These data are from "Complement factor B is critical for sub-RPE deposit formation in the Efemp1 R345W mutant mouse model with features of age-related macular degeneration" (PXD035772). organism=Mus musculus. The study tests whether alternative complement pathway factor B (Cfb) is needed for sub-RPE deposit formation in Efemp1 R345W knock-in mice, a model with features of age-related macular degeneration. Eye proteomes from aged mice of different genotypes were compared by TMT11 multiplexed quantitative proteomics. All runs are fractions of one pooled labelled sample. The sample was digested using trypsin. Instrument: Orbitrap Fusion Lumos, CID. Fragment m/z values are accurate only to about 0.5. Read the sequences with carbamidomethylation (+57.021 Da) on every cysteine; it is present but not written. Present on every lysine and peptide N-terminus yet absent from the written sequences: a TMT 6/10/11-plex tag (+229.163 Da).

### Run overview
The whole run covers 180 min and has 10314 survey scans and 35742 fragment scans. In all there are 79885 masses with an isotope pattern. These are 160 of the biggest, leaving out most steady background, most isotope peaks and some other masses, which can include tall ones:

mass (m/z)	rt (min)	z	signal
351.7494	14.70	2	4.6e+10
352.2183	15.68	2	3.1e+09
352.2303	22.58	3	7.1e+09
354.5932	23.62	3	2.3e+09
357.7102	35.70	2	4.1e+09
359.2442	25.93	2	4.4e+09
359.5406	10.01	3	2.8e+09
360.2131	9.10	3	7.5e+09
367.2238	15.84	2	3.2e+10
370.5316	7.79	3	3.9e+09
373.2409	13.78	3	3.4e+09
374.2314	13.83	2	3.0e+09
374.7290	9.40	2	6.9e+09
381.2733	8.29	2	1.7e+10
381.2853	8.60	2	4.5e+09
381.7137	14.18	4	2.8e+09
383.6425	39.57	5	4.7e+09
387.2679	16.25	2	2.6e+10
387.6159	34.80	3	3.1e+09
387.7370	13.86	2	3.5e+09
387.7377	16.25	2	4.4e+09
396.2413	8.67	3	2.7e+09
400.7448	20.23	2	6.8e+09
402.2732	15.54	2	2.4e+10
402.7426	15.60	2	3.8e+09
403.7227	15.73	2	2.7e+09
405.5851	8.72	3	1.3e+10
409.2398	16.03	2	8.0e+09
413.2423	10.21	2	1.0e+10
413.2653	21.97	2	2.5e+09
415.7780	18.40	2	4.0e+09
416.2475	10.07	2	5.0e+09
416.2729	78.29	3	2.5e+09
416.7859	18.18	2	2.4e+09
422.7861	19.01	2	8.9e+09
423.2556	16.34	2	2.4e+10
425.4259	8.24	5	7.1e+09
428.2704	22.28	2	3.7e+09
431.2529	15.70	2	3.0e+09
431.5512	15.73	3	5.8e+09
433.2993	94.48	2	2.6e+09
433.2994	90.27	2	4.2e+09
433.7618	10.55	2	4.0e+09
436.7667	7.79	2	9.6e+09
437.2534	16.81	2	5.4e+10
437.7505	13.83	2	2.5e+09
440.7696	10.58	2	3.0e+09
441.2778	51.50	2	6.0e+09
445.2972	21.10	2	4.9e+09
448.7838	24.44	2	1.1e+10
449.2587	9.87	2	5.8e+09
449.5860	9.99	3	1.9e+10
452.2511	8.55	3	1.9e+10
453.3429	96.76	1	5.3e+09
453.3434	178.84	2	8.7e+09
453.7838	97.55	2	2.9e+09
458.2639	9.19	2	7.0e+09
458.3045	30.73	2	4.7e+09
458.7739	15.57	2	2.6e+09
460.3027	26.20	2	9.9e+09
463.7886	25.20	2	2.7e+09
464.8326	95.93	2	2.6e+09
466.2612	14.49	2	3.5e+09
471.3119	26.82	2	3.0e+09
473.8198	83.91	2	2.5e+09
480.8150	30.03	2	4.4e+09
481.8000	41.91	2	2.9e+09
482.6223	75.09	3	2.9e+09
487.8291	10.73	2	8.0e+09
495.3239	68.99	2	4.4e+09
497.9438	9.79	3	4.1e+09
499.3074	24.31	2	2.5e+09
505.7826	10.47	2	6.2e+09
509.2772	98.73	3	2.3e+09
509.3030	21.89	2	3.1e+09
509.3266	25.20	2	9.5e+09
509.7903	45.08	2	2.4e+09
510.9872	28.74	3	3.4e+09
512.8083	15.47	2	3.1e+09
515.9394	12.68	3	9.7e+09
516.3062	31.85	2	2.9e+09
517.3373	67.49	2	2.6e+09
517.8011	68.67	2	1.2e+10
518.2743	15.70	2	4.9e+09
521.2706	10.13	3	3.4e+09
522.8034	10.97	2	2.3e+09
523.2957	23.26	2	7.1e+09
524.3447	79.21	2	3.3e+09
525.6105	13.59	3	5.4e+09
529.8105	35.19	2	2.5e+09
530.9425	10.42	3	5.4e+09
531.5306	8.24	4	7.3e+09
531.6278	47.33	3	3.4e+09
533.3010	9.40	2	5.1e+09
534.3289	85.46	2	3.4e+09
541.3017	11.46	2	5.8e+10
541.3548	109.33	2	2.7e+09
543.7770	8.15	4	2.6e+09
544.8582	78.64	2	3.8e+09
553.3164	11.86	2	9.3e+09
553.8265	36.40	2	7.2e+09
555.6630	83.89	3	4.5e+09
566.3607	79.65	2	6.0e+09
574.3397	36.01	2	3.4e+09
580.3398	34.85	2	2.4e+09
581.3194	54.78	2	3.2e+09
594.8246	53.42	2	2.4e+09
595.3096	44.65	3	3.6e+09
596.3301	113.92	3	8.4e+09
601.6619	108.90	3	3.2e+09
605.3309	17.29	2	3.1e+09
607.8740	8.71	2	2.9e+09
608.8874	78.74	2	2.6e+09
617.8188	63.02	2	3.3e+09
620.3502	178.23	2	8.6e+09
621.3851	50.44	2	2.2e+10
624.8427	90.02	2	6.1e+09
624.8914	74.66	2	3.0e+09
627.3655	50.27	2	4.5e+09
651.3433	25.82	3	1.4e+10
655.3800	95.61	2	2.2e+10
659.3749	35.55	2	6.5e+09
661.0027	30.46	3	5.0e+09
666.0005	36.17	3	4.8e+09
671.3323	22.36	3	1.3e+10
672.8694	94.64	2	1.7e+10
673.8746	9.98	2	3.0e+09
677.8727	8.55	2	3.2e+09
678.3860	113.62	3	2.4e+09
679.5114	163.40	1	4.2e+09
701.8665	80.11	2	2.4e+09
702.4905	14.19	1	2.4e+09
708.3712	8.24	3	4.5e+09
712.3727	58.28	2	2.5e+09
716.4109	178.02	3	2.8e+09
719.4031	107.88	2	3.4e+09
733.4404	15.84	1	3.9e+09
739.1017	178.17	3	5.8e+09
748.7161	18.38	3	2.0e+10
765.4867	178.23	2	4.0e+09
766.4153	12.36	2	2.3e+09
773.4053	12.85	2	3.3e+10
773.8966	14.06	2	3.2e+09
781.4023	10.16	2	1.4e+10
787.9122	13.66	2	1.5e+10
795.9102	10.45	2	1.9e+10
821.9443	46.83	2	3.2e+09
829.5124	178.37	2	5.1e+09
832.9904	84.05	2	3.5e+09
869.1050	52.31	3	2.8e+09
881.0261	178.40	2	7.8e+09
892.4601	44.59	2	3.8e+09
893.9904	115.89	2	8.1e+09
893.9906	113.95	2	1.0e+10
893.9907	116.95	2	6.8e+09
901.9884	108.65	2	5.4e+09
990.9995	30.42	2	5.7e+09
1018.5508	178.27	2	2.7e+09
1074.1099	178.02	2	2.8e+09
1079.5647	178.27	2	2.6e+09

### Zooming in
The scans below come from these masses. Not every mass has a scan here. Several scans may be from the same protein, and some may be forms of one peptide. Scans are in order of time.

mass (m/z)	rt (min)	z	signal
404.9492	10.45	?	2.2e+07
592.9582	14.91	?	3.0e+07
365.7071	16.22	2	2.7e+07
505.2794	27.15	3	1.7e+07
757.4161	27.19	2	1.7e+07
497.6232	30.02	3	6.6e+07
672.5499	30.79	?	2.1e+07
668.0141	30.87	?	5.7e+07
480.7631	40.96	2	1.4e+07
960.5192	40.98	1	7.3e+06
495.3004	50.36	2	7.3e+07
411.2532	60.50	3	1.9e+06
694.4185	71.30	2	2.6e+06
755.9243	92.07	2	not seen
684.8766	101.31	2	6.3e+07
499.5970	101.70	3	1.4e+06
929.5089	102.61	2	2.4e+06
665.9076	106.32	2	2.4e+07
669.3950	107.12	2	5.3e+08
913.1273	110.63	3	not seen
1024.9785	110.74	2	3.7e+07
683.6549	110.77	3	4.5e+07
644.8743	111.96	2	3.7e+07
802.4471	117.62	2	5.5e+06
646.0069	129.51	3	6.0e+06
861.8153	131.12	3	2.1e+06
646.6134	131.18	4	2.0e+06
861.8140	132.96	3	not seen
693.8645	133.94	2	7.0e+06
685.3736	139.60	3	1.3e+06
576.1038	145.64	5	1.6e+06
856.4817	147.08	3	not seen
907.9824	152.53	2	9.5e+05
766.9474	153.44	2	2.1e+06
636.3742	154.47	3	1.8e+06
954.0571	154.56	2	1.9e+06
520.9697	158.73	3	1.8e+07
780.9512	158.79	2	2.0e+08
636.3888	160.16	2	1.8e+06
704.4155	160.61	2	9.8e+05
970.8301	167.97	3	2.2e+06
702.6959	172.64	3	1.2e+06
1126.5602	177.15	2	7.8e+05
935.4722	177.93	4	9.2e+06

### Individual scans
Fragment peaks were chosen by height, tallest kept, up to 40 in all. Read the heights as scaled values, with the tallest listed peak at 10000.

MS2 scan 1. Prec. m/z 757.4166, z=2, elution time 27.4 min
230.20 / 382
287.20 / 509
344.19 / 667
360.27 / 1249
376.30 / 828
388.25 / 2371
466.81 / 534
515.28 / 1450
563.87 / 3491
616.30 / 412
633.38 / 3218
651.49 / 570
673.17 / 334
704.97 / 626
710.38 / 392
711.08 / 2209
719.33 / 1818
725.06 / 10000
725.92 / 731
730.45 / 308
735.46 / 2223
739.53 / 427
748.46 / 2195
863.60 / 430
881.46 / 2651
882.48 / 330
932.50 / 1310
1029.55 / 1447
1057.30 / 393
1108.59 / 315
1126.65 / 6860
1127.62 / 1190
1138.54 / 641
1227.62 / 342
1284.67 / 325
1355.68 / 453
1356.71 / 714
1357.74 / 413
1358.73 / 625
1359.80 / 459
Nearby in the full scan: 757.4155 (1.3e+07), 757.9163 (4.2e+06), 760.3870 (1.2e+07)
Proposed peptide: GTPPPSDQEK
ID confidence: confident
Protein: Serine beta-lactamase-like protein LACTB, mitochondrial (Lactb, Q9EP89)
Peak assignments: 376.30: y1; 633.38: y3; 932.50: y6; 466.81: y6^2; 1029.55: y7; 515.28: y7^2; 1126.65: y8; 563.87: y8^2; 1227.62: y9; 287.20: b1; 388.25: b2; 881.46: b7; 1138.54: b9; 616.30: y3-17; 730.45: y4-18; 1108.59: y8-18; 863.60: b7-18; 360.27: a2; 651.49: a5; 882.48: b7 iso1; 1127.62: y8 iso1

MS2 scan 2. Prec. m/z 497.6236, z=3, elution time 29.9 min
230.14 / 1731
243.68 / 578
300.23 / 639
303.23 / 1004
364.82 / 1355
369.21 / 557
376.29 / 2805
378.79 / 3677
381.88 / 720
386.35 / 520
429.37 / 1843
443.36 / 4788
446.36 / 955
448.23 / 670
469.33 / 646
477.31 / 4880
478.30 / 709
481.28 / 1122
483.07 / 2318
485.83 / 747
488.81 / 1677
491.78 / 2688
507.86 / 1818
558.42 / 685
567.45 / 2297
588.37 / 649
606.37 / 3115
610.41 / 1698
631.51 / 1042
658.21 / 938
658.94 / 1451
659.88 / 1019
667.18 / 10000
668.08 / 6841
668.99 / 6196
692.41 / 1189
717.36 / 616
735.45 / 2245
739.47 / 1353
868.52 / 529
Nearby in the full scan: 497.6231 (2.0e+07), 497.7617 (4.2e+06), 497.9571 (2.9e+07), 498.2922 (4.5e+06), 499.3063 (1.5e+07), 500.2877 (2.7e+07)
Proposed peptide: RQLEEETK
ID confidence: confident
Protein: Myosin-8 (Myh8, P13542)
Peak assignments: 376.29: y1; 477.31: y2; 606.37: y3; 735.45: y4; 386.35: b1; 378.79: b4^2; 443.36: b5^2; 507.86: b6^2; 558.42: b7^2; 588.37: y3-18; 717.36: y4-18; 610.41: b3-17; 868.52: b5-17; 491.78: parent-18^3; 478.30: y2 iso1

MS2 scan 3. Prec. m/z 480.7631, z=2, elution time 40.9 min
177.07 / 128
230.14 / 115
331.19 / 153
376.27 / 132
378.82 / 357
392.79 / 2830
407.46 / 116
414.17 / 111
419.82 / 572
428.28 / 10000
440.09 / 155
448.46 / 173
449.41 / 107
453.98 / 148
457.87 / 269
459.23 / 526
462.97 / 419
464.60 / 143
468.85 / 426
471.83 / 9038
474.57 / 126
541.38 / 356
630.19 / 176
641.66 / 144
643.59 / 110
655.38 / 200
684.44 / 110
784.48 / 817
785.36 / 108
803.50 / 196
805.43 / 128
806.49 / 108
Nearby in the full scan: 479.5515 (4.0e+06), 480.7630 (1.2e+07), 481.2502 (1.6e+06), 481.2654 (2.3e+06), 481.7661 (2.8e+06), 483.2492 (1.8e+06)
Proposed peptide: TPINEAS
ID confidence: probable
Protein: Solute carrier family 35 member F6 (Slc35f6, Q8VE96)
Peak assignments: 428.28: b2; 541.38: b3; 655.38: b4; 784.48: b5; 471.83: parent-18^2; 785.36: b5 iso1

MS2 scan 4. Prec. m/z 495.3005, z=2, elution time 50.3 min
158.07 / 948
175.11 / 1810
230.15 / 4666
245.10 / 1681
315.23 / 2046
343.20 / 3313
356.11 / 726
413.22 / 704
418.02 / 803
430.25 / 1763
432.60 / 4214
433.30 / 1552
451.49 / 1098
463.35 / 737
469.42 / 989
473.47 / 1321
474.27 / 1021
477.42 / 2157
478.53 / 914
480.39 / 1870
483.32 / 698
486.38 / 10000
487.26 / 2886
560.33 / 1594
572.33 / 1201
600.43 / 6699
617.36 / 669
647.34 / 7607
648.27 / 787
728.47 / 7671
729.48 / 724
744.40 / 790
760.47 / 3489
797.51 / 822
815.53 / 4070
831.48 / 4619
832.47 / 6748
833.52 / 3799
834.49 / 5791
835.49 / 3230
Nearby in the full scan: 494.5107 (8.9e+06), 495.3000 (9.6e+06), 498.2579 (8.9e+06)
Proposed peptide: LSGLQSR
ID confidence: confident
Protein: Retinol-binding protein 3 (Rbp3, P49194)
Peak assignments: 175.11: y1; 560.33: y5; 647.34: y6; 343.20: b1; 430.25: b2; 487.26: b3; 600.43: b4; 728.47: b5; 815.53: b6; 158.07: y1-17; 245.10: y2-17; 413.22: b2-17; 469.42: b3-18; 797.51: b6-18; 315.23: a1; 486.38: parent-18^2; 648.27: y6 iso1; 729.48: b5 iso1

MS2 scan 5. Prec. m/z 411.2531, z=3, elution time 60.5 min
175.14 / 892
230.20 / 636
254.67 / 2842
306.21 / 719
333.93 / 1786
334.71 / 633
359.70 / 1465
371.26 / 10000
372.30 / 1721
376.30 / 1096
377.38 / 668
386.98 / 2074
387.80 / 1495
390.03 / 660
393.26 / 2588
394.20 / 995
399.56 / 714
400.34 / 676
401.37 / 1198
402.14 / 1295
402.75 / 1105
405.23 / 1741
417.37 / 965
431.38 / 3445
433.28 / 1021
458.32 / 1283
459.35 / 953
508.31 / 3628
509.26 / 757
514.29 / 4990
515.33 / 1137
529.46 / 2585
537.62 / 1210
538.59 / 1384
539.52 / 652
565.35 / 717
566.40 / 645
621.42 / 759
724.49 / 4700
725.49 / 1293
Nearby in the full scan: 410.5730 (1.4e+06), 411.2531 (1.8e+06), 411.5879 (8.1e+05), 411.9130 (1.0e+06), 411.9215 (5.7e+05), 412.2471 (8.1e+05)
Proposed peptide: GNLPLHPVR
ID confidence: confident
Protein: Protein shisa-9 (Shisa9, Q9CZN4)
Peak assignments: 175.14: y1; 371.26: y3; 508.31: y4; 254.67: y4^2; 621.42: y5; 359.70: y6^2; 401.37: b2; 514.29: b3; 306.21: b4^2; 724.49: b5; 431.38: b6^2; 529.46: b8^2; 405.23: parent-18^3; 372.30: y3 iso1; 509.26: y4 iso1; 515.33: b3 iso1; 725.49: b5 iso1

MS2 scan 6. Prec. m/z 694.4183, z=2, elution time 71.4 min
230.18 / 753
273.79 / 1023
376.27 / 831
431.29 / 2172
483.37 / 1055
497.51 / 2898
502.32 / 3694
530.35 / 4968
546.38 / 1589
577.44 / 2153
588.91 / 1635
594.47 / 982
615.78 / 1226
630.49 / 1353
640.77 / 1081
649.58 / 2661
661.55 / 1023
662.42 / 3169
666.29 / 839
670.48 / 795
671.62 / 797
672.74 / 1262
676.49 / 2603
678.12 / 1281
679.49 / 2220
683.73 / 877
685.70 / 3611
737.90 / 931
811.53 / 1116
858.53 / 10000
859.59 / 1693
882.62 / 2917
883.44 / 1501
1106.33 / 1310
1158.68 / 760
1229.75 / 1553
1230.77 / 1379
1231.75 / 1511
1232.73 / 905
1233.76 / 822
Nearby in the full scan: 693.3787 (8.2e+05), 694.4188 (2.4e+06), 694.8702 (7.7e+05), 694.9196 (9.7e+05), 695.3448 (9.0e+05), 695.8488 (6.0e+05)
Proposed peptide: SNVPAISNK
ID confidence: probable
Protein: Prolargin (Prelp, Q9JK53)
Peak assignments: 376.27: y1; 577.44: y3; 858.53: y6; 431.29: b2; 530.35: b3; 811.53: b6; 502.32: a3; 670.48: a5; 685.70: parent-18^2; 859.59: y6 iso1

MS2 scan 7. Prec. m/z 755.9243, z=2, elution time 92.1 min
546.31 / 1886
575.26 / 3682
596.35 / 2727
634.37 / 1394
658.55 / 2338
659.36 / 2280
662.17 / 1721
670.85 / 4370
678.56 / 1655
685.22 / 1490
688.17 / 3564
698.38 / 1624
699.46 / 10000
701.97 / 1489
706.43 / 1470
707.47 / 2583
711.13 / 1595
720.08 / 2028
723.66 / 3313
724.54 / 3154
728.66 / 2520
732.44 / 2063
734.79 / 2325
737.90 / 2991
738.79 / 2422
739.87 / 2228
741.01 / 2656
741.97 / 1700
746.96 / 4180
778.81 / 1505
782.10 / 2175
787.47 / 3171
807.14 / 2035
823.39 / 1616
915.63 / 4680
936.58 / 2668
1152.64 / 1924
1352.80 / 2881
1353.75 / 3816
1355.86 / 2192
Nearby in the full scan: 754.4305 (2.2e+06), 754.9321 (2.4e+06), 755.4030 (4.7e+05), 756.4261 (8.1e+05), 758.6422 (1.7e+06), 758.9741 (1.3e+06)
Proposed peptide: ESELVQPINPR
ID confidence: confident
Protein: Growth arrest-specific protein 6 (Gas6, Q61592)
Peak assignments: 596.35: y5; 823.39: y7; 936.58: y8; 1152.64: y10; 575.26: b3; 787.47: b5; 915.63: b6; 706.43: y6-18; 746.96: parent-18^2

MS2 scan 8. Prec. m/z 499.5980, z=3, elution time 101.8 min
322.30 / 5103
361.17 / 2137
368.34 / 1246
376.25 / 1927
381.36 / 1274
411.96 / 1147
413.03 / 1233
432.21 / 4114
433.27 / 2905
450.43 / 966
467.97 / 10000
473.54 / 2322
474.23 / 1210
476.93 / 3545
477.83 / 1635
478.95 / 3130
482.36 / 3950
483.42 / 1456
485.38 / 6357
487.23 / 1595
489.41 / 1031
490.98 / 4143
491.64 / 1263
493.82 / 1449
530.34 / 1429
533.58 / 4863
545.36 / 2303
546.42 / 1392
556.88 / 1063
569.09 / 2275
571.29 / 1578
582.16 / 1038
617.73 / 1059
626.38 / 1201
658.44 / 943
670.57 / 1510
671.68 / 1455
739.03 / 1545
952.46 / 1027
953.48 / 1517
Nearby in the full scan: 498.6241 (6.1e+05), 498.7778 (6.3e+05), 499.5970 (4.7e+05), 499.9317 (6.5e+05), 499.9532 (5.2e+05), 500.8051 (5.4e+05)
Proposed peptide: TLYESELADAR
ID confidence: probable
Protein: Lamin-B2 (Lmnb2, P21619)
Peak assignments: 361.17: y3; 432.21: y4; 545.36: y5; 381.36: y7^2; 952.46: b6; 476.93: b6^2; 533.58: b7^2; 569.09: b8^2; 626.38: b9^2; 467.97: b6-18^2; 493.82: parent-18^3

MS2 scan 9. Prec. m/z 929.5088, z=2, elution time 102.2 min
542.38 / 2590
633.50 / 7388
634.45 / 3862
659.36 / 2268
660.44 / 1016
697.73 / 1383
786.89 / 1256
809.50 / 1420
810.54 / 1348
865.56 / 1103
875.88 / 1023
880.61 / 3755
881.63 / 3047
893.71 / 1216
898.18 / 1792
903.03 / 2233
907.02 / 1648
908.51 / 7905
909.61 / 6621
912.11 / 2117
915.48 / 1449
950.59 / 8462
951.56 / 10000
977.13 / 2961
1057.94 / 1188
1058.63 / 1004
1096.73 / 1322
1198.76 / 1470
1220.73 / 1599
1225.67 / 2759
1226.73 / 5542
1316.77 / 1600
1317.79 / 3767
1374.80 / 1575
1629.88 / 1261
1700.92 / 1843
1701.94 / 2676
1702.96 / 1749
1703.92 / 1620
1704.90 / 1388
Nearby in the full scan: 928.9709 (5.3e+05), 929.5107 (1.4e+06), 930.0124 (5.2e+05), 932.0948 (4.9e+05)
Proposed peptide: GPTGPP[Oxidation]GVP[Oxidation]GFP[Oxidation]GSK
ID confidence: unlikely
Protein: Collagen alpha-1(X) chain (Col10a1, Q05306), if the peptide is right
Peak assignments: 633.50: y4; 950.59: y7; 1316.77: y11; 542.38: b4; 809.50: b7; 908.51: b8; 1225.67: b11; 880.61: a8; 634.45: y4 iso1

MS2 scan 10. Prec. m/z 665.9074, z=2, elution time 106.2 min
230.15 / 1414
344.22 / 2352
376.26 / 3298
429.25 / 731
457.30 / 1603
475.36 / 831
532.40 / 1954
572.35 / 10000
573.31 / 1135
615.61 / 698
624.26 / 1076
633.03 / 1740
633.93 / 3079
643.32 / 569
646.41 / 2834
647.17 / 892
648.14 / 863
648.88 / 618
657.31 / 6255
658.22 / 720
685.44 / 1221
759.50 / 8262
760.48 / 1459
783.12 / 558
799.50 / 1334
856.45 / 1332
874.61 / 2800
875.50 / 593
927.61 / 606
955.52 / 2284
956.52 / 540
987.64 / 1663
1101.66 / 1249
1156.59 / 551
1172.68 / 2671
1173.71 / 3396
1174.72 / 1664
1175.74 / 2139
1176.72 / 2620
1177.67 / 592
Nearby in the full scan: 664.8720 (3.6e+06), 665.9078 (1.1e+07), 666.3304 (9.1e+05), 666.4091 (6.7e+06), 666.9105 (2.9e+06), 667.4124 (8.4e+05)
Proposed peptide: NLDINGVK
ID confidence: confident
Protein: SAFB-like transcription modulator (Sltm, Q8CH25)
Peak assignments: 376.26: y1; 475.36: y2; 532.40: y3; 646.41: y4; 759.50: y5; 874.61: y6; 987.64: y7; 344.22: b1; 457.30: b2; 572.35: b3; 685.44: b4; 799.50: b5; 856.45: b6; 955.52: b7; 927.61: a7; 657.31: parent-18^2; 573.31: b3 iso1; 760.48: y5 iso1; 875.50: y6 iso1; 956.52: b7 iso1

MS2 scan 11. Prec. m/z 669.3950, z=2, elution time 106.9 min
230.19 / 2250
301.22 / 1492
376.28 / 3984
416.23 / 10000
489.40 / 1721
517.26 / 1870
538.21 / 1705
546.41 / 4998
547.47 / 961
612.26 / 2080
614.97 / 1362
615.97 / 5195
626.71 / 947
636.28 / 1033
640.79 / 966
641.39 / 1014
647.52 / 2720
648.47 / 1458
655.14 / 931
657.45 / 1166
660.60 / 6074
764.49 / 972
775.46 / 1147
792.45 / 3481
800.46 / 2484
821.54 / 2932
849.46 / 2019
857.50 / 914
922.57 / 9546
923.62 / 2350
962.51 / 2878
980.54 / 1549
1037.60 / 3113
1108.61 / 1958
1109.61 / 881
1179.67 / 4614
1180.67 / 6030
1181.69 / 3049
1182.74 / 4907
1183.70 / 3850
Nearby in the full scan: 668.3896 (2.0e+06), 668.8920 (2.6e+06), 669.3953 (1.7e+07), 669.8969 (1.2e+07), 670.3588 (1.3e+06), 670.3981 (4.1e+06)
Proposed peptide: ADTFQGLK
ID confidence: confident
Protein: Prolargin (Prelp, Q9JK53)
Peak assignments: 376.28: y1; 489.40: y2; 546.41: y3; 821.54: y5; 922.57: y6; 1037.60: y7; 301.22: b1; 416.23: b2; 517.26: b3; 792.45: b5; 849.46: b6; 962.51: b7; 657.45: y4-17; 775.46: b5-17; 660.60: parent-18^2; 547.47: y3 iso1; 923.62: y6 iso1

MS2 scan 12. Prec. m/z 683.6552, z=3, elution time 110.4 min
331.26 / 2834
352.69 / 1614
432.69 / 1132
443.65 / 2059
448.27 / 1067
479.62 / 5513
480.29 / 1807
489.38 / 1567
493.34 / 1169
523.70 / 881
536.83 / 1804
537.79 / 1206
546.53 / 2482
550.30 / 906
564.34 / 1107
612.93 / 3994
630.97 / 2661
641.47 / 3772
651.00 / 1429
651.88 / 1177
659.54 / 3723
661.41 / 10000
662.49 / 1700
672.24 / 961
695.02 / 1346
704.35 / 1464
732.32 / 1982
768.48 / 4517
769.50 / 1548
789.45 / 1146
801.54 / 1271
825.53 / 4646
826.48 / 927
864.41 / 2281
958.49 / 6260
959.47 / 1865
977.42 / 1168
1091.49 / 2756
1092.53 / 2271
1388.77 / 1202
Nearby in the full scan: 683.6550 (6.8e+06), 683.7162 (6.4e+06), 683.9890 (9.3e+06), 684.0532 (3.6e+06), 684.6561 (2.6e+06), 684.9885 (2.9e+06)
Proposed peptide: ECNACLNPEGNLCIR
ID confidence: probable
Protein: All-trans-retinol dehydrogenase [NAD(+)] ADH7 (Adh7, Q64437)
Peak assignments: 448.27: y3; 732.32: y6; 958.49: y8; 479.62: y8^2; 536.83: y9^2; 704.35: b4; 352.69: b4^2; 864.41: b5; 432.69: b5^2; 977.42: b6; 489.38: b6^2; 1091.49: b7; 546.53: b7^2; 659.54: b9^2; 801.54: b12^2; 331.26: a1; 1092.53: b7 iso1

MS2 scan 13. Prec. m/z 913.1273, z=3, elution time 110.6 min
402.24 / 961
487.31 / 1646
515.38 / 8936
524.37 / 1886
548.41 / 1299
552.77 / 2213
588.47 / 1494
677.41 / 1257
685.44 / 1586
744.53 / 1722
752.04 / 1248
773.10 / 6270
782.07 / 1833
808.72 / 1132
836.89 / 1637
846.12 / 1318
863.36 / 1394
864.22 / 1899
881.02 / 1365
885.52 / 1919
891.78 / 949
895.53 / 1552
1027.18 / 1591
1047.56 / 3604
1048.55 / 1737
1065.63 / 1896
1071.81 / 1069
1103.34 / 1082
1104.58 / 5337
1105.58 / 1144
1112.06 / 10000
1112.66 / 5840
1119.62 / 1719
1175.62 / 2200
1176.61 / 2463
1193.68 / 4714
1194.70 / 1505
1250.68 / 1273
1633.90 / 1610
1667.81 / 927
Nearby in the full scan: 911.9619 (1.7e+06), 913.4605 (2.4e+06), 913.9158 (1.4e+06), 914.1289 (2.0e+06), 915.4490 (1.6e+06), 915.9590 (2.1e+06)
Proposed peptide: DGIP[Oxidation]GPP[Oxidation]GLQGPSGAAGPSGEEGDK
ID confidence: possible
Competing matches: DGIP[Oxidation]GP[Oxidation]PGLQGPSGAAGPSGEEGDK, unlikely
Protein: Collagen type V alpha 3 chain (Col5a3, Q9JLI2), if the peptide is right
Peak assignments (top candidate): 548.41: y3; 677.41: y4; 863.36: y6; 1047.56: y8; 524.37: y8^2; 1104.58: y9; 552.77: y9^2; 1175.62: y10; 588.47: y10^2; 744.53: y14^2; 773.10: y15^2; 1027.18: y20^2; 1112.06: y22^2; 402.24: b2; 515.38: b3; 685.44: b5; 895.53: b7; 1065.63: b9; 1193.68: b10; 1250.68: b11; 782.07: b15^2; 1633.90: b16; 846.12: b17^2; 1176.61: b10-17; 808.72: b16-18^2; 487.31: a3; 836.89: y16^2 or b17-18^2; 1048.55: y8 iso1; 1105.58: y9 iso1; 1194.70: b10 iso1

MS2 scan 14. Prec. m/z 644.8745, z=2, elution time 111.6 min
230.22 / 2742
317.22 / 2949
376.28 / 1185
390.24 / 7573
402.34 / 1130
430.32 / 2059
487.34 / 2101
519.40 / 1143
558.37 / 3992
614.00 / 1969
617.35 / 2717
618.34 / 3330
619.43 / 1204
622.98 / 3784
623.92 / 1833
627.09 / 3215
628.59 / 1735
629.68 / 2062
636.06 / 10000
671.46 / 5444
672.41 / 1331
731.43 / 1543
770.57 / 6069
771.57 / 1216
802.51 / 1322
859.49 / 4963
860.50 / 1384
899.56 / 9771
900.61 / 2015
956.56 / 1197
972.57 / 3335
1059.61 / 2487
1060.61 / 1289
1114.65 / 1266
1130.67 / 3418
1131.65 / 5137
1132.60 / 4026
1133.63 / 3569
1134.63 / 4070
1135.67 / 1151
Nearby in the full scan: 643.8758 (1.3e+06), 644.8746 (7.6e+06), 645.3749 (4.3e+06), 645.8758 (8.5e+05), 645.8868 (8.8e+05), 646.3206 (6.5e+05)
Proposed peptide: SLGALVEGTGR
ID confidence: confident
Protein: Retinol-binding protein 3 (Rbp3, P49194)
Peak assignments: 390.24: y4; 519.40: y5; 618.34: y6; 731.43: y7; 802.51: y8; 859.49: y9; 972.57: y10; 317.22: b1; 430.32: b2; 487.34: b3; 558.37: b4; 671.46: b5; 770.57: b6; 899.56: b7; 956.56: b8; 1114.65: b10; 402.34: a2; 636.06: parent-18^2; 619.43: y6 iso1; 672.41: b5 iso1; 771.57: b6 iso1; 860.50: y9 iso1; 900.61: b7 iso1

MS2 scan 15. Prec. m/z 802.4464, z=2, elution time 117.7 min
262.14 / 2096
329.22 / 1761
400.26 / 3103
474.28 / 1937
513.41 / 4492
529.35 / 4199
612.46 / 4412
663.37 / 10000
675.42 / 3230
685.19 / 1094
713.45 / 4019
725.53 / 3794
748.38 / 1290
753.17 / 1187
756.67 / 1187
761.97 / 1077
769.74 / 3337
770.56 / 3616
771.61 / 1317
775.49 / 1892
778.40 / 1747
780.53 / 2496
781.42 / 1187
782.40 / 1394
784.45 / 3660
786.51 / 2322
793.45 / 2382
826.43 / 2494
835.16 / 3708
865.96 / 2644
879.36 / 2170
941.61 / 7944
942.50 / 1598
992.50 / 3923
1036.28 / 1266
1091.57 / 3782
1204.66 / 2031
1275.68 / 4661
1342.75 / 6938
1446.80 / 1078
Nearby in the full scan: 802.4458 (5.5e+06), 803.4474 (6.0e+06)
Proposed peptide: VALVITDGQTDSR
ID confidence: confident
Protein: Collagen alpha-1(XXVIII) chain (Col28a1, Q2UY11)
Peak assignments: 262.14: y2; 663.37: y6; 778.40: y7; 879.36: y8; 992.50: y9; 1091.57: y10; 1204.66: y11; 1275.68: y12; 329.22: b1; 400.26: b2; 513.41: b3; 612.46: b4; 725.53: b5; 941.61: b7; 1342.75: b11; 793.45: parent-18^2; 942.50: b7 iso1

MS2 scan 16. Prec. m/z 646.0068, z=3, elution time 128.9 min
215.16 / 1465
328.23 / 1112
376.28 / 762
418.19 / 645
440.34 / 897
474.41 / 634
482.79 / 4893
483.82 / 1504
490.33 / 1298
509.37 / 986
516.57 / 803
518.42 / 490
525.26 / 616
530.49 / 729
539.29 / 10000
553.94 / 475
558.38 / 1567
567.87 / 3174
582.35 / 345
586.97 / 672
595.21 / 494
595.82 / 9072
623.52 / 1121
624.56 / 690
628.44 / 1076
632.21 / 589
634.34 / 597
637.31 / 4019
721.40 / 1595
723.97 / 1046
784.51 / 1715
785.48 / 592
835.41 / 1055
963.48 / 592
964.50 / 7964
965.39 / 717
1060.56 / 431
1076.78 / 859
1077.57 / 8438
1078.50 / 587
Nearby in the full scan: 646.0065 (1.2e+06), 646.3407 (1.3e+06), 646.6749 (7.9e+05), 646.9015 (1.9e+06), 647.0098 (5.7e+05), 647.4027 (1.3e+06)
Proposed peptide: AVQM[Oxidation]GM[Oxidation]SSVFFNK
ID confidence: probable
Protein: Cytosolic 10-formyltetrahydrofolate dehydrogenase (Aldh1l1, Q8R0Y6)
Peak assignments: 376.28: y1; 490.33: y2; 637.31: y3; 784.51: y4; 440.34: b6^2; 723.97: b11^2; 518.42: b8-18^2; 567.87: b9-18^2; 785.48: y4 iso1

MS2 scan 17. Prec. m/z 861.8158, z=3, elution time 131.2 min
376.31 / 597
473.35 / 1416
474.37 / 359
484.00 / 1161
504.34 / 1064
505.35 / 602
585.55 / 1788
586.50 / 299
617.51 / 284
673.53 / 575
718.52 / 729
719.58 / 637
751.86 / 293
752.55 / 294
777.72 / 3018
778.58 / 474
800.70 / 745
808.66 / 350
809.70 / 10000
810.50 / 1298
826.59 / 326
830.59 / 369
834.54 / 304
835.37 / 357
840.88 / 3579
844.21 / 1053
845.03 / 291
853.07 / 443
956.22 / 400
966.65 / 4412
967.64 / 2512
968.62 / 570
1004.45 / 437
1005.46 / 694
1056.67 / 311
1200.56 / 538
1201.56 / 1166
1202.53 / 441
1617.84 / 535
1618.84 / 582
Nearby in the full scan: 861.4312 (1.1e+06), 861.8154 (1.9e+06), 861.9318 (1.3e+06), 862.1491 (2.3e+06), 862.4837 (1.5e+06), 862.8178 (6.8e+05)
Proposed peptide: LKPQEN[Deamidated]GM[Oxidation]EDPPVSLPK
ID confidence: probable
Competing matches: LKPQ[Deamidated]ENGM[Oxidation]EDPPVSLPK, unlikely
Protein: Nucleolar protein 56 (Nop56, Q9D6Z1)
Peak assignments (top candidate): 376.31: y1; 473.35: y2; 673.53: y4; 966.65: y7; 484.00: y7^2; 585.55: b6^2; 751.86: b9^2; 1617.84: b10; 809.70: b10^2; 956.22: b13^2; 474.37: y2 iso1; 967.64: y7 iso1; 1618.84: b10 iso1

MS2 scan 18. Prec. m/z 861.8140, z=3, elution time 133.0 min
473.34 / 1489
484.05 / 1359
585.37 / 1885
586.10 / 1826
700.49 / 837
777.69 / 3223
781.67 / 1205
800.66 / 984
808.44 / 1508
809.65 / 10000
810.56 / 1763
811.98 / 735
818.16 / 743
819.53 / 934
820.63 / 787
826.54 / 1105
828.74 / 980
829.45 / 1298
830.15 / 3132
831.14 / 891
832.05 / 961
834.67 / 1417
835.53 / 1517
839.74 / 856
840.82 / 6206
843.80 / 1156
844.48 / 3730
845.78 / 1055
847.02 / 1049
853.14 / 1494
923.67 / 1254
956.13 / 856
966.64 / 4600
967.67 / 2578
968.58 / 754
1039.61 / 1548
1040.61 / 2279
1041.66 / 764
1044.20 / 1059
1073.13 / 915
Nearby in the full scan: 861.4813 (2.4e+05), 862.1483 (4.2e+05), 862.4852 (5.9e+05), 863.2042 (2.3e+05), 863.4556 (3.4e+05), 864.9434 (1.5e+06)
The same precursor as scan 17, but 2 min later. Recurring here: scan 17's b6^2, b10^2, b13^2, y2, y7 and y7^2.
Proposed peptide: LKPQEN[Deamidated]GM[Oxidation]EDPPVSLPK
ID confidence: possible
Competing matches: LKPQ[Deamidated]ENGM[Oxidation]EDPPVSLPK, unlikely
Protein: Nucleolar protein 56 (Nop56, Q9D6Z1), if the peptide is right
Peak assignments (top candidate): 473.34: y2; 966.64: y7; 484.05: y7^2; 830.15: y13^2; 700.49: b2; 585.37: b6^2; 809.65: b10^2; 956.13: b13^2; 800.66: b10-18^2; 967.67: y7 iso1

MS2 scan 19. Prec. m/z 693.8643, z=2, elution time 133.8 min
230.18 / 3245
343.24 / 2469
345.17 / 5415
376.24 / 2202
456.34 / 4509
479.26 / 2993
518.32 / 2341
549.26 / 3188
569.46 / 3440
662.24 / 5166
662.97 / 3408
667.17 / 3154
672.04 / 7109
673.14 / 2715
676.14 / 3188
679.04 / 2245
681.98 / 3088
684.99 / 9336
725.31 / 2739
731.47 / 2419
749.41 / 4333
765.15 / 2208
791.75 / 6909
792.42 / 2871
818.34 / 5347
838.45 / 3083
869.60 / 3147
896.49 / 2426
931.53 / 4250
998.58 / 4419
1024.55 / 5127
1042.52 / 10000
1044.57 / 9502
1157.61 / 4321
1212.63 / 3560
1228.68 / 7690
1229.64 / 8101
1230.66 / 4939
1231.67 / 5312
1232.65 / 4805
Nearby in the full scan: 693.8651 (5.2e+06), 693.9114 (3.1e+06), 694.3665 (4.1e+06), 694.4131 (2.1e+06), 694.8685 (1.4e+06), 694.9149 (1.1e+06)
Proposed peptide: DGFLSFQTSR
ID confidence: confident
Protein: Trafficking protein particle complex subunit 1 (Trappc1, Q5NCF2)
Peak assignments: 725.31: y6; 838.45: y7; 1042.52: y9; 345.17: b1; 549.26: b3; 662.24: b4; 749.41: b5; 896.49: b6; 1024.55: b7; 1212.63: b9; 731.47: b5-18; 684.99: parent-18^2

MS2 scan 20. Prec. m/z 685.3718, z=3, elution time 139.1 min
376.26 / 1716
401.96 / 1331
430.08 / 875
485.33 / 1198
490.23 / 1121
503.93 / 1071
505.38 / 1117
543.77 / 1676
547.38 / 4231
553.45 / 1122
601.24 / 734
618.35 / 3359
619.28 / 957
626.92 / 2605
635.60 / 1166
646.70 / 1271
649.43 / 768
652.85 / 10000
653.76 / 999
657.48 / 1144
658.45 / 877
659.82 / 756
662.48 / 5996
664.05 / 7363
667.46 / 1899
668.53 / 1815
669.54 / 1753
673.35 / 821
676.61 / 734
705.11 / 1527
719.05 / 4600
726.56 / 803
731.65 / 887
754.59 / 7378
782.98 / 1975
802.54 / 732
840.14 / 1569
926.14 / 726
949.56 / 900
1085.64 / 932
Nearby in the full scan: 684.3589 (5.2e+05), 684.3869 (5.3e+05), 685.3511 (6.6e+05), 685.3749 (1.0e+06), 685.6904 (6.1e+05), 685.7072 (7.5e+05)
Proposed peptide: EHGPENIVM[Oxidation]AIAGNK
ID confidence: confident
Protein: Ras-related protein Rab-31 (Rab31, Q921E2)
Peak assignments: 376.26: y1; 490.23: y2; 547.38: y3; 618.35: y4; 802.54: y6; 401.96: y6^2; 949.56: y7; 503.93: b7^2; 553.45: b8^2; 626.92: b9^2; 662.48: b10^2; 719.05: b11^2; 754.59: b12^2; 782.98: b13^2; 840.14: b14^2; 601.24: y4-17; 619.28: y4 iso1

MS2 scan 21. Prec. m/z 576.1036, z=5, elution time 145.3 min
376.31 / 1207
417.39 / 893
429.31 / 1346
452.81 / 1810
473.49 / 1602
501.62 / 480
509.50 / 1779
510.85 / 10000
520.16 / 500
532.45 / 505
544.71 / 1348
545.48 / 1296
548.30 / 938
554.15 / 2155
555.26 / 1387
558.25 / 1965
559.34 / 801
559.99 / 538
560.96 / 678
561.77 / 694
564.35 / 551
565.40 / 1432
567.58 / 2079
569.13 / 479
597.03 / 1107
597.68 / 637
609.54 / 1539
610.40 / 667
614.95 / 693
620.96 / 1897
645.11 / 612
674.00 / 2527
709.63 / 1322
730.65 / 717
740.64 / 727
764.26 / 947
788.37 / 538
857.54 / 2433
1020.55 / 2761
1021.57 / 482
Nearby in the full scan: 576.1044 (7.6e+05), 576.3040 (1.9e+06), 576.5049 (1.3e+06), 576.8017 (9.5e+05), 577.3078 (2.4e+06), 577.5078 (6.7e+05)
Proposed peptide: QASAAENHIHELEEALAGERDK
ID confidence: confident
Protein: Lamin-B2 (Lmnb2, P21619)
Peak assignments: 376.31: y1; 417.39: y5^2; 452.81: y6^2; 509.50: y7^2; 609.54: y9^2; 674.00: y10^2; 730.65: y11^2; 740.64: y17^3; 764.26: y18^3; 429.31: b2; 645.11: b10^2; 709.63: b11^2; 554.15: b13^3; 620.96: b15^3; 1020.55: b8-18; 473.49: b11^3 or y2-18; 510.85: b12^3 or b8-18^2

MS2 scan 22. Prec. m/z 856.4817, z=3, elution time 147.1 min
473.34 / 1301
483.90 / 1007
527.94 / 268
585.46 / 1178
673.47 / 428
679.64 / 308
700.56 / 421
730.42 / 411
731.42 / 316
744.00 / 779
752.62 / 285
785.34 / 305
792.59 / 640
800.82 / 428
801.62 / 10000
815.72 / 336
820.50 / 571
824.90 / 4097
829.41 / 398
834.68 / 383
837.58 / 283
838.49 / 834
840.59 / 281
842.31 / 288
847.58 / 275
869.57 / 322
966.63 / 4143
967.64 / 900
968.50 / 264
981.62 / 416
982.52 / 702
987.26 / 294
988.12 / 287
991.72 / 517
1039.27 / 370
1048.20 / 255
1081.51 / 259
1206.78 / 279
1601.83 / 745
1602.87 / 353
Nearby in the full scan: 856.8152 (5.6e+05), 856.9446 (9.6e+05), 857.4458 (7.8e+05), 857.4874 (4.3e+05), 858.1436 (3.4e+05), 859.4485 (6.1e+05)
Relative to scan 17, this peptide measures about 16.00 Da lighter. The peaks in common include that scan's b6^2, y2, y4, y7 and y7^2. Shifted by that mass, divided by the ion's charge: scan 17's b9^2 to 744.00, b10 to 1601.83, b10^2 to 801.62.
Proposed peptide: LKPQEN[Deamidated]GMEDPPVSLPK
ID confidence: probable
Protein: Nucleolar protein 56 (Nop56, Q9D6Z1)
Peak assignments: 473.34: y2; 673.47: y4; 869.57: y6; 966.63: y7; 483.90: y7^2; 700.56: b2; 527.94: b5^2; 585.46: b6^2; 679.64: b8^2; 744.00: b9^2; 1601.83: b10; 801.62: b10^2; 991.72: b14^2; 1048.20: b15^2; 792.59: b10-18^2; 982.52: b14-18^2; 967.64: y7 iso1; 1602.87: b10 iso1

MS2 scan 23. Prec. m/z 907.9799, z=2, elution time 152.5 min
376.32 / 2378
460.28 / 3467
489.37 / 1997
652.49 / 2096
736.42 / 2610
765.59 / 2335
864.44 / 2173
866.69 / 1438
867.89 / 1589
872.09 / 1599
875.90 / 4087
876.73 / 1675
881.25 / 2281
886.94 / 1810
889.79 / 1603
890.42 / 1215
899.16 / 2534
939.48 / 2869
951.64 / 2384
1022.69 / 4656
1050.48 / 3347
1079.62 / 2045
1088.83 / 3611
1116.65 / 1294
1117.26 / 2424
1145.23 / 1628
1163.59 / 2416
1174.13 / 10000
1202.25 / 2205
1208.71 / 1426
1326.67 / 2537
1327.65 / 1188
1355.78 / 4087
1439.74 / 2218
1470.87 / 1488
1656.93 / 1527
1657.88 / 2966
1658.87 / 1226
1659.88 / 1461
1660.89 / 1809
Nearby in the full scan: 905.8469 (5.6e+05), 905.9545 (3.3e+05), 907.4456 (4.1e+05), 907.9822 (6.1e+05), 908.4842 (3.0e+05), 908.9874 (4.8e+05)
Proposed peptide: N[Deamidated]DFEQGELYLK
ID confidence: probable
Protein: Serine beta-lactamase-like protein LACTB, mitochondrial (Lactb, Q9EP89)
Peak assignments: 376.32: y1; 489.37: y2; 652.49: y3; 765.59: y4; 951.64: y6; 1079.62: y7; 1208.71: y8; 1355.78: y9; 1470.87: y10; 460.28: b2; 736.42: b4; 864.44: b5; 1050.48: b7; 1163.59: b8; 1326.67: b9; 1439.74: b10; 899.16: parent-18^2; 1327.65: b9 iso1

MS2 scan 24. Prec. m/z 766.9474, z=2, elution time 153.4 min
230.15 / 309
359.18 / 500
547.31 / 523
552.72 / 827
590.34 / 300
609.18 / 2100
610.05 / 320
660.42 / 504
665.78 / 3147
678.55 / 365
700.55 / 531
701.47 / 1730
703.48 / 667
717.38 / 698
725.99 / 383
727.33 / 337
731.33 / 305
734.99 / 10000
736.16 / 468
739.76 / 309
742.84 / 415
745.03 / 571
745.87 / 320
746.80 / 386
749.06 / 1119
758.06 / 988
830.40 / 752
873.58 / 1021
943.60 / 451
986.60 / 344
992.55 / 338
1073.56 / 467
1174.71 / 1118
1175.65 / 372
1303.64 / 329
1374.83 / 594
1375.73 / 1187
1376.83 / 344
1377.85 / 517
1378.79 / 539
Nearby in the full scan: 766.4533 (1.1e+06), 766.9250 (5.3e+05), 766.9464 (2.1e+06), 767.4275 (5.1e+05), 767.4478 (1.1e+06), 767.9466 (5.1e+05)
Proposed peptide: ETSIGILSAAVSR
ID confidence: confident
Protein: N-fatty-acyl-amino acid synthase/hydrolase PM20D1 (Pm20d1, Q8C165)
Peak assignments: 590.34: y6; 703.48: y7; 873.58: y9; 986.60: y10; 1073.56: y11; 1174.71: y12; 359.18: b1; 547.31: b3; 660.42: b4; 717.38: b5; 830.40: b6; 943.60: b7; 758.06: parent-18^2; 1175.65: y12 iso1

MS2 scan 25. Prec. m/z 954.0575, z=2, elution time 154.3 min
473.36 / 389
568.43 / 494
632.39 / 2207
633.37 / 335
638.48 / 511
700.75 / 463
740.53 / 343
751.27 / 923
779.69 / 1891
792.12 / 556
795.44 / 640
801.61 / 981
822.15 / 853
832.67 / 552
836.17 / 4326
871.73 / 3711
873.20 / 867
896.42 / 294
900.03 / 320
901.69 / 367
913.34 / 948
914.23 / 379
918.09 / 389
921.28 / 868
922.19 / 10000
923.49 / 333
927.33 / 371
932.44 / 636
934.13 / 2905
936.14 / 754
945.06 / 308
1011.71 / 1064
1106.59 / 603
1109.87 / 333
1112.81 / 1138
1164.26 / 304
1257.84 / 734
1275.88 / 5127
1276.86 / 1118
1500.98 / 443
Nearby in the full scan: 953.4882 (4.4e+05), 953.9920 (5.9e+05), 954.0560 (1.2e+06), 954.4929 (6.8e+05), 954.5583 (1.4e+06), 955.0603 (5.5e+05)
Proposed peptide: KLTPITYPQGLAM[Oxidation]
ID confidence: confident
Protein: Ras-related C3 botulinum toxin substrate 1 (Rac1, P63001)
Peak assignments: 632.39: y6; 795.44: y7; 896.42: y8; 1106.59: y10; 700.75: b2; 801.61: b3; 1011.71: b5; 1112.81: b6; 1275.88: b7; 638.48: b7^2; 1500.98: b9; 751.27: b9^2; 779.69: b10^2; 836.17: b11^2; 871.73: b12^2; 1257.84: b7-18; 945.06: parent-18^2; 633.37: y6 iso1; 1276.86: b7 iso1

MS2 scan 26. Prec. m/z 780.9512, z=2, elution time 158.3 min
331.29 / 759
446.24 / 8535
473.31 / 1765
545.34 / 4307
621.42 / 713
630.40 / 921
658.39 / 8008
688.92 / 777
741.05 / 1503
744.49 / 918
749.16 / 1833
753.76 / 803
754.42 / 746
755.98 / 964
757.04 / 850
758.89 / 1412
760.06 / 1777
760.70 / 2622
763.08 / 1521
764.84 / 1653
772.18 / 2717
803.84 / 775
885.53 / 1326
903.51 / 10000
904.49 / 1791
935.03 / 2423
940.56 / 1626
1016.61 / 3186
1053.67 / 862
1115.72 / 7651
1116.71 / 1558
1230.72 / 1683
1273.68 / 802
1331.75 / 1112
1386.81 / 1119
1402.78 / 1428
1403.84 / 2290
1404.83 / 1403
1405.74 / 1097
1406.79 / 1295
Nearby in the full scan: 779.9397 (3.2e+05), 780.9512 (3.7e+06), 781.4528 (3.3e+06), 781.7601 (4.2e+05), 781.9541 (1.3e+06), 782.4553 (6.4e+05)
Proposed peptide: TDVLPGQLGYLR
ID confidence: confident
Protein: Retinol-binding protein 3 (Rbp3, P49194)
Peak assignments: 621.42: y5; 903.51: y8; 1016.61: y9; 1115.72: y10; 1230.72: y11; 331.29: b1; 446.24: b2; 545.34: b3; 658.39: b4; 940.56: b7; 1053.67: b8; 1273.68: b10; 1386.81: b11; 885.53: y8-18; 630.40: a4; 772.18: parent-18^2; 904.49: y8 iso1; 1116.71: y10 iso1

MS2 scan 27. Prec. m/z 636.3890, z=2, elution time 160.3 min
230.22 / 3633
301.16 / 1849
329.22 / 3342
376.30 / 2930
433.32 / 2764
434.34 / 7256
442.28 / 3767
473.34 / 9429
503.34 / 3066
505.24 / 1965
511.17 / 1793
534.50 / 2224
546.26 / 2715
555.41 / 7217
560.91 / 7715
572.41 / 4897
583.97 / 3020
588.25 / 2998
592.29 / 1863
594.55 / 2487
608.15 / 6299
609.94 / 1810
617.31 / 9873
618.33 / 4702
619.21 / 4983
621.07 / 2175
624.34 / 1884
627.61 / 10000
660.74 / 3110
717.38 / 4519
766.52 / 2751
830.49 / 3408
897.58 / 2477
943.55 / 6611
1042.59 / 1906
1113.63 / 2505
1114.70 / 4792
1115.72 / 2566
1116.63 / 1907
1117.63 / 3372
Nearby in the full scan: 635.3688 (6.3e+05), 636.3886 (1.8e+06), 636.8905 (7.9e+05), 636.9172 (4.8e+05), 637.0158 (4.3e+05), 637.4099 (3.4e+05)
Proposed peptide: VLLPNMISR
ID confidence: confident
Protein: Dehydrogenase/reductase SDR family member 7C (Dhrs7c, Q8CHS7)
Peak assignments: 717.38: y6; 830.49: y7; 943.55: y8; 329.22: b1; 442.28: b2; 555.41: b3; 766.52: b5; 897.58: b6; 301.16: a1; 627.61: parent-18^2

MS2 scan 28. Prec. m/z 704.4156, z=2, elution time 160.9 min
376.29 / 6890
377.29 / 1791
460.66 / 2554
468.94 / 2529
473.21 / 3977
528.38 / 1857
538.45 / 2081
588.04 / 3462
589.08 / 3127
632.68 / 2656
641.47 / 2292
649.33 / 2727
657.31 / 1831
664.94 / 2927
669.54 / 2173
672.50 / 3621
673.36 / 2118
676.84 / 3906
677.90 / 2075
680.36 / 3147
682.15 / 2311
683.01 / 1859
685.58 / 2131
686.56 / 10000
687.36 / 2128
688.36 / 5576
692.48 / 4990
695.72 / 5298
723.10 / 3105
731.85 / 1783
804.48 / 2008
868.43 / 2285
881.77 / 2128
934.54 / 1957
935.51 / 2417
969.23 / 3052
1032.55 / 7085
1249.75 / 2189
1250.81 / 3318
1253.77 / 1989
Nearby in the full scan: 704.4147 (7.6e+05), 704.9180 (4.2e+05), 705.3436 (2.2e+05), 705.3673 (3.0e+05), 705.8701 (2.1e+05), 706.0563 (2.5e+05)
Proposed peptide: GIQEFLDK
ID confidence: probable
Protein: Glutamate receptor ionotropic, delta-2 (Grid2, Q61625)
Peak assignments: 376.29: y1; 528.38: b3; 657.31: b4; 804.48: b5; 1032.55: b7; 695.72: parent-18^2; 377.29: y1 iso1

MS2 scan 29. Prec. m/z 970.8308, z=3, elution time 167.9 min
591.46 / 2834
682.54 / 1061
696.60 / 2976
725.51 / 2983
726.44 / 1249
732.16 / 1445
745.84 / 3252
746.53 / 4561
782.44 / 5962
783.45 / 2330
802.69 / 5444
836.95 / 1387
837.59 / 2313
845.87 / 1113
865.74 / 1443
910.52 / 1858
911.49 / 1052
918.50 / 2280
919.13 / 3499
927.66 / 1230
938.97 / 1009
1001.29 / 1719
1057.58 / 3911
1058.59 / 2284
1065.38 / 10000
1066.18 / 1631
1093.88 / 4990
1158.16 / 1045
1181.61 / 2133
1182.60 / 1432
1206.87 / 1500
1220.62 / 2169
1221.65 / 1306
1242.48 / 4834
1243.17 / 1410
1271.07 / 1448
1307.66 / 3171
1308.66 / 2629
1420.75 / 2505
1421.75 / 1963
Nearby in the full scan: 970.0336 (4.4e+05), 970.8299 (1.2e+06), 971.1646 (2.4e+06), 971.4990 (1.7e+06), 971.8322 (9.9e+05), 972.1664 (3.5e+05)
Proposed peptide: HNPGGPSSAM[Oxidation]PLVLSYFQGPEAGPVR
ID confidence: confident
Protein: Retinol-binding protein 3 (Rbp3, P49194)
Peak assignments: 725.51: y7; 782.44: y8; 910.52: y9; 1057.58: y10; 1220.62: y11; 1307.66: y12; 1420.75: y13; 865.74: y16^2; 938.97: y17^2; 1181.61: b10; 591.46: b10^2; 696.60: b12^2; 745.84: b13^2; 802.69: b14^2; 845.87: b15^2; 927.66: b16^2; 1001.29: b17^2; 1065.38: b18^2; 1093.88: b19^2; 1242.48: b22^2; 1271.07: b23^2; 1158.16: y23-18^2; 836.95: b15-18^2; 918.50: b16-18^2; 1206.87: b21^2 or y24-18^2; 726.44: y7 iso1; 783.45: y8 iso1; 911.49: y9 iso1; 1058.59: y10 iso1; 1182.60: b10 iso1; 1221.65: y11 iso1; 1308.66: y12 iso1; 1421.75: y13 iso1

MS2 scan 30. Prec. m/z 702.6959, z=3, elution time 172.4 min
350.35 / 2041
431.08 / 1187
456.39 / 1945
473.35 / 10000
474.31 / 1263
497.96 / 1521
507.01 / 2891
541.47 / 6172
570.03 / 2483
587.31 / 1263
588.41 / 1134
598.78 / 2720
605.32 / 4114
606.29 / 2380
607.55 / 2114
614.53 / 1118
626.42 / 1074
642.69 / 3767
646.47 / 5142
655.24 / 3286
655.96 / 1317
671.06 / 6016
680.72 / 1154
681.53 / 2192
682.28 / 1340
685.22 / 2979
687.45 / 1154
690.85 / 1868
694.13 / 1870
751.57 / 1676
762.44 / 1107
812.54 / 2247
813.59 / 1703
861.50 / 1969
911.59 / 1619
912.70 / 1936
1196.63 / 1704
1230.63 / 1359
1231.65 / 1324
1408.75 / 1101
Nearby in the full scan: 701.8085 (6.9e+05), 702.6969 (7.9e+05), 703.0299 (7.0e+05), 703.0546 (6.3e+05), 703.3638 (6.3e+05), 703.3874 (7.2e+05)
Proposed peptide: ALVIGEVTSGGCQPPQTY
ID confidence: possible
Protein: Retinol-binding protein 3 (Rbp3, P49194), if the peptide is right
Peak assignments: 605.32: y5; 626.42: b4; 812.54: b6; 911.59: b7; 456.39: b7^2; 507.01: b8^2; 607.55: b11^2; 687.45: b12^2; 751.57: b13^2; 912.70: b16^2; 587.31: y5-18; 541.47: b9-18^2; 570.03: b10-18^2

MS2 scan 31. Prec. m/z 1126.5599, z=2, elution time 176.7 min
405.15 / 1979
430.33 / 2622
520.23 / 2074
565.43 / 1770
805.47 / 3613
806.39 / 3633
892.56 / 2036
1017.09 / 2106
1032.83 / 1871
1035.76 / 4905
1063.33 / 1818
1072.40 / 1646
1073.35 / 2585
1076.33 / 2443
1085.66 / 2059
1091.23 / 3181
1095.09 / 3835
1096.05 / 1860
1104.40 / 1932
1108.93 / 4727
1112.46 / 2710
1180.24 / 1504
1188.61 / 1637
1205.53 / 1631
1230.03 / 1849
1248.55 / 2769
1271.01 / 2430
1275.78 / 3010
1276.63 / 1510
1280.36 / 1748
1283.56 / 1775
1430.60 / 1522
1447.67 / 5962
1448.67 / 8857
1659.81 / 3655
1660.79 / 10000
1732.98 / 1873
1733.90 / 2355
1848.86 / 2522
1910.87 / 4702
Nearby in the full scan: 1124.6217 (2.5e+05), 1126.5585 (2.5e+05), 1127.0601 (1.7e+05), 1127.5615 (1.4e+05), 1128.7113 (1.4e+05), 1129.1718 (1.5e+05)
Proposed peptide: ISYPDLEEVQTLDDTER
ID confidence: confident
Protein: Deoxyuridine 5'-triphosphate nucleotidohydrolase (Dut, Q9CQ43)
Peak assignments: 405.15: y3; 520.23: y4; 1205.53: y10; 1447.67: y12; 1659.81: y14; 430.33: b2; 805.47: b5; 1275.78: b9; 1732.98: b13; 1188.61: y10-17; 1430.60: y12-17; 565.43: a3; 1276.63: b9 iso1; 1733.90: b13 iso1

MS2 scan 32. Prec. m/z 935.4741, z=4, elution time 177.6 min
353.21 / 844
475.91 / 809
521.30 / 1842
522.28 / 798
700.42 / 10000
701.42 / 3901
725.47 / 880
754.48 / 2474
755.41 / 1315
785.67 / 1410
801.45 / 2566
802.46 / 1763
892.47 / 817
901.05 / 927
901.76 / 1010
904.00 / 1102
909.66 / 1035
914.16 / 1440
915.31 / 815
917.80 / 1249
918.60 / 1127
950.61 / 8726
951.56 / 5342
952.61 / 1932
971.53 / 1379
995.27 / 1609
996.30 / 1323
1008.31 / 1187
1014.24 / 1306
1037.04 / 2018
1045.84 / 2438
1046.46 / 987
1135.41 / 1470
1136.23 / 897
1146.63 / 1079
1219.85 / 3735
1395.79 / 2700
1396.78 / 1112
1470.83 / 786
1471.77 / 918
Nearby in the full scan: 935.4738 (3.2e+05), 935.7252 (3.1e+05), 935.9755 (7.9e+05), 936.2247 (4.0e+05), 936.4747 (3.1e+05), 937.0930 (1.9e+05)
Proposed peptide: GAMPPAPVPPGTPAPPGPATM[Oxidation]M[Oxidation]PDGTLGLTPPTTER
ID confidence: possible
Protein: Non-POU domain-containing octamer-binding protein (Nono, Q99K48), if the peptide is right
Peak assignments: 700.42: y6; 801.45: y7; 971.53: y9; 1135.41: y22^2; 754.48: b6; 950.61: b8; 475.91: b8^2; 1470.83: b14; 901.05: b18-18^2; 701.42: y6 iso1; 755.41: b6 iso1; 951.56: b8 iso1

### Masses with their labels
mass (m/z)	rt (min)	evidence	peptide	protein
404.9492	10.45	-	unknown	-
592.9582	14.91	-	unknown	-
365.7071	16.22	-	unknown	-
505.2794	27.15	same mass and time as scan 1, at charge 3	GTPPPSDQEK	Lactb
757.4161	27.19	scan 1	GTPPPSDQEK	Lactb
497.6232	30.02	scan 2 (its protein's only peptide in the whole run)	RQLEEETK	Myh8 (rests on one peptide)
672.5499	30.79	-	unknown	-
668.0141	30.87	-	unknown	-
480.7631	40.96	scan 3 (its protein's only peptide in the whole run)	TPINEAS	Slc35f6 (rests on one peptide)
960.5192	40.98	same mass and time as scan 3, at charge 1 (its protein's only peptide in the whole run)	TPINEAS	Slc35f6 (rests on one peptide)
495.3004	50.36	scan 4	LSGLQSR	Rbp3
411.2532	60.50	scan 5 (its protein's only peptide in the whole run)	GNLPLHPVR	Shisa9 (rests on one peptide)
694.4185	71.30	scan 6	SNVPAISNK	Prelp
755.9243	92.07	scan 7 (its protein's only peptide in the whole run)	ESELVQPINPR	Gas6 (rests on one peptide)
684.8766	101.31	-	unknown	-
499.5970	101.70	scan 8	TLYESELADAR	Lmnb2
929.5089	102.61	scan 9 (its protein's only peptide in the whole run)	GPTGPP[Oxidation]GVP[Oxidation]GFP[Oxidation]GSK (only a guess)	Col10a1, if the peptide is right (rests on one peptide)
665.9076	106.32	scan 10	NLDINGVK	Sltm
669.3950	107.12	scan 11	ADTFQGLK	Prelp
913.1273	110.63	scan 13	DGIP[Oxidation]GPP[Oxidation]GLQGPSGAAGPSGEEGDK (uncertain)	Col5a3, if the peptide is right
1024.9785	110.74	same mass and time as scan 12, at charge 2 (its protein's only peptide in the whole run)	ECNACLNPEGNLCIR	Adh7 (rests on one peptide)
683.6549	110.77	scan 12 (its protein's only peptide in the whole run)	ECNACLNPEGNLCIR	Adh7 (rests on one peptide)
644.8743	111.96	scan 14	SLGALVEGTGR	Rbp3
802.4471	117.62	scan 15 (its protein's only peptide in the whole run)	VALVITDGQTDSR	Col28a1 (rests on one peptide)
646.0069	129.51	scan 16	AVQM[Oxidation]GM[Oxidation]SSVFFNK	Aldh1l1
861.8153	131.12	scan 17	LKPQEN[Deamidated]GM[Oxidation]EDPPVSLPK (site uncertain)	Nop56
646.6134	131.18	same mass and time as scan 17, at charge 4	LKPQEN[Deamidated]GM[Oxidation]EDPPVSLPK (site uncertain)	Nop56
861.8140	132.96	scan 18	LKPQEN[Deamidated]GM[Oxidation]EDPPVSLPK (uncertain)	Nop56, if the peptide is right
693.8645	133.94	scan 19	DGFLSFQTSR	Trappc1
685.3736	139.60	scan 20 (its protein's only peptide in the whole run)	EHGPENIVM[Oxidation]AIAGNK	Rab31 (rests on one peptide)
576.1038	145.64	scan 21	QASAAENHIHELEEALAGERDK	Lmnb2
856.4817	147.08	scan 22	LKPQEN[Deamidated]GMEDPPVSLPK	Nop56
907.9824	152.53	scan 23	N[Deamidated]DFEQGELYLK	Lactb
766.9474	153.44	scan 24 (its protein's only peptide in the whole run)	ETSIGILSAAVSR	Pm20d1 (rests on one peptide)
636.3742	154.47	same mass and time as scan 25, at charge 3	KLTPITYPQGLAM[Oxidation]	Rac1
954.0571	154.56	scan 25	KLTPITYPQGLAM[Oxidation]	Rac1
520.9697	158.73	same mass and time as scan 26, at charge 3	TDVLPGQLGYLR	Rbp3
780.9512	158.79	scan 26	TDVLPGQLGYLR	Rbp3
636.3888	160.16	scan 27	VLLPNMISR	Dhrs7c
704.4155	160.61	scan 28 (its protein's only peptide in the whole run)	GIQEFLDK	Grid2 (rests on one peptide)
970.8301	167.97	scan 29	HNPGGPSSAM[Oxidation]PLVLSYFQGPEAGPVR	Rbp3
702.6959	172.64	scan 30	ALVIGEVTSGGCQPPQTY (uncertain)	Rbp3, if the peptide is right
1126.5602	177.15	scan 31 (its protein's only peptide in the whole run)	ISYPDLEEVQTLDDTER	Dut (rests on one peptide)
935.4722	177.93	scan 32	GAMPPAPVPPGTPAPPGPATM[Oxidation]M[Oxidation]PDGTLGLTPPTTER (uncertain)	Nono, if the peptide is right

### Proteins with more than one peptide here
- Scans 1 and 23: 2 peptides of Serine beta-lactamase-like protein LACTB, mitochondrial (Lactb, Q9EP89). These scans cover residues 242-251 and 289-299 of its 551 residues.
- Scans 4, 14, 26 and 29: 4 peptides of Retinol-binding protein 3 (Rbp3, P49194). These scans cover residues 478-503, 633-643, 734-745 and 963-969 of its 1234 residues. Scan 30 may belong here too.
- Scans 6 and 11: 2 peptides of Prolargin (Prelp, Q9JK53). These scans cover residues 210-217 and 300-308 of its 378 residues.
- Scans 8 and 21: 2 peptides of Lamin-B2 (Lmnb2, P21619). These scans cover residues 72-82 and 305-326 of its 596 residues.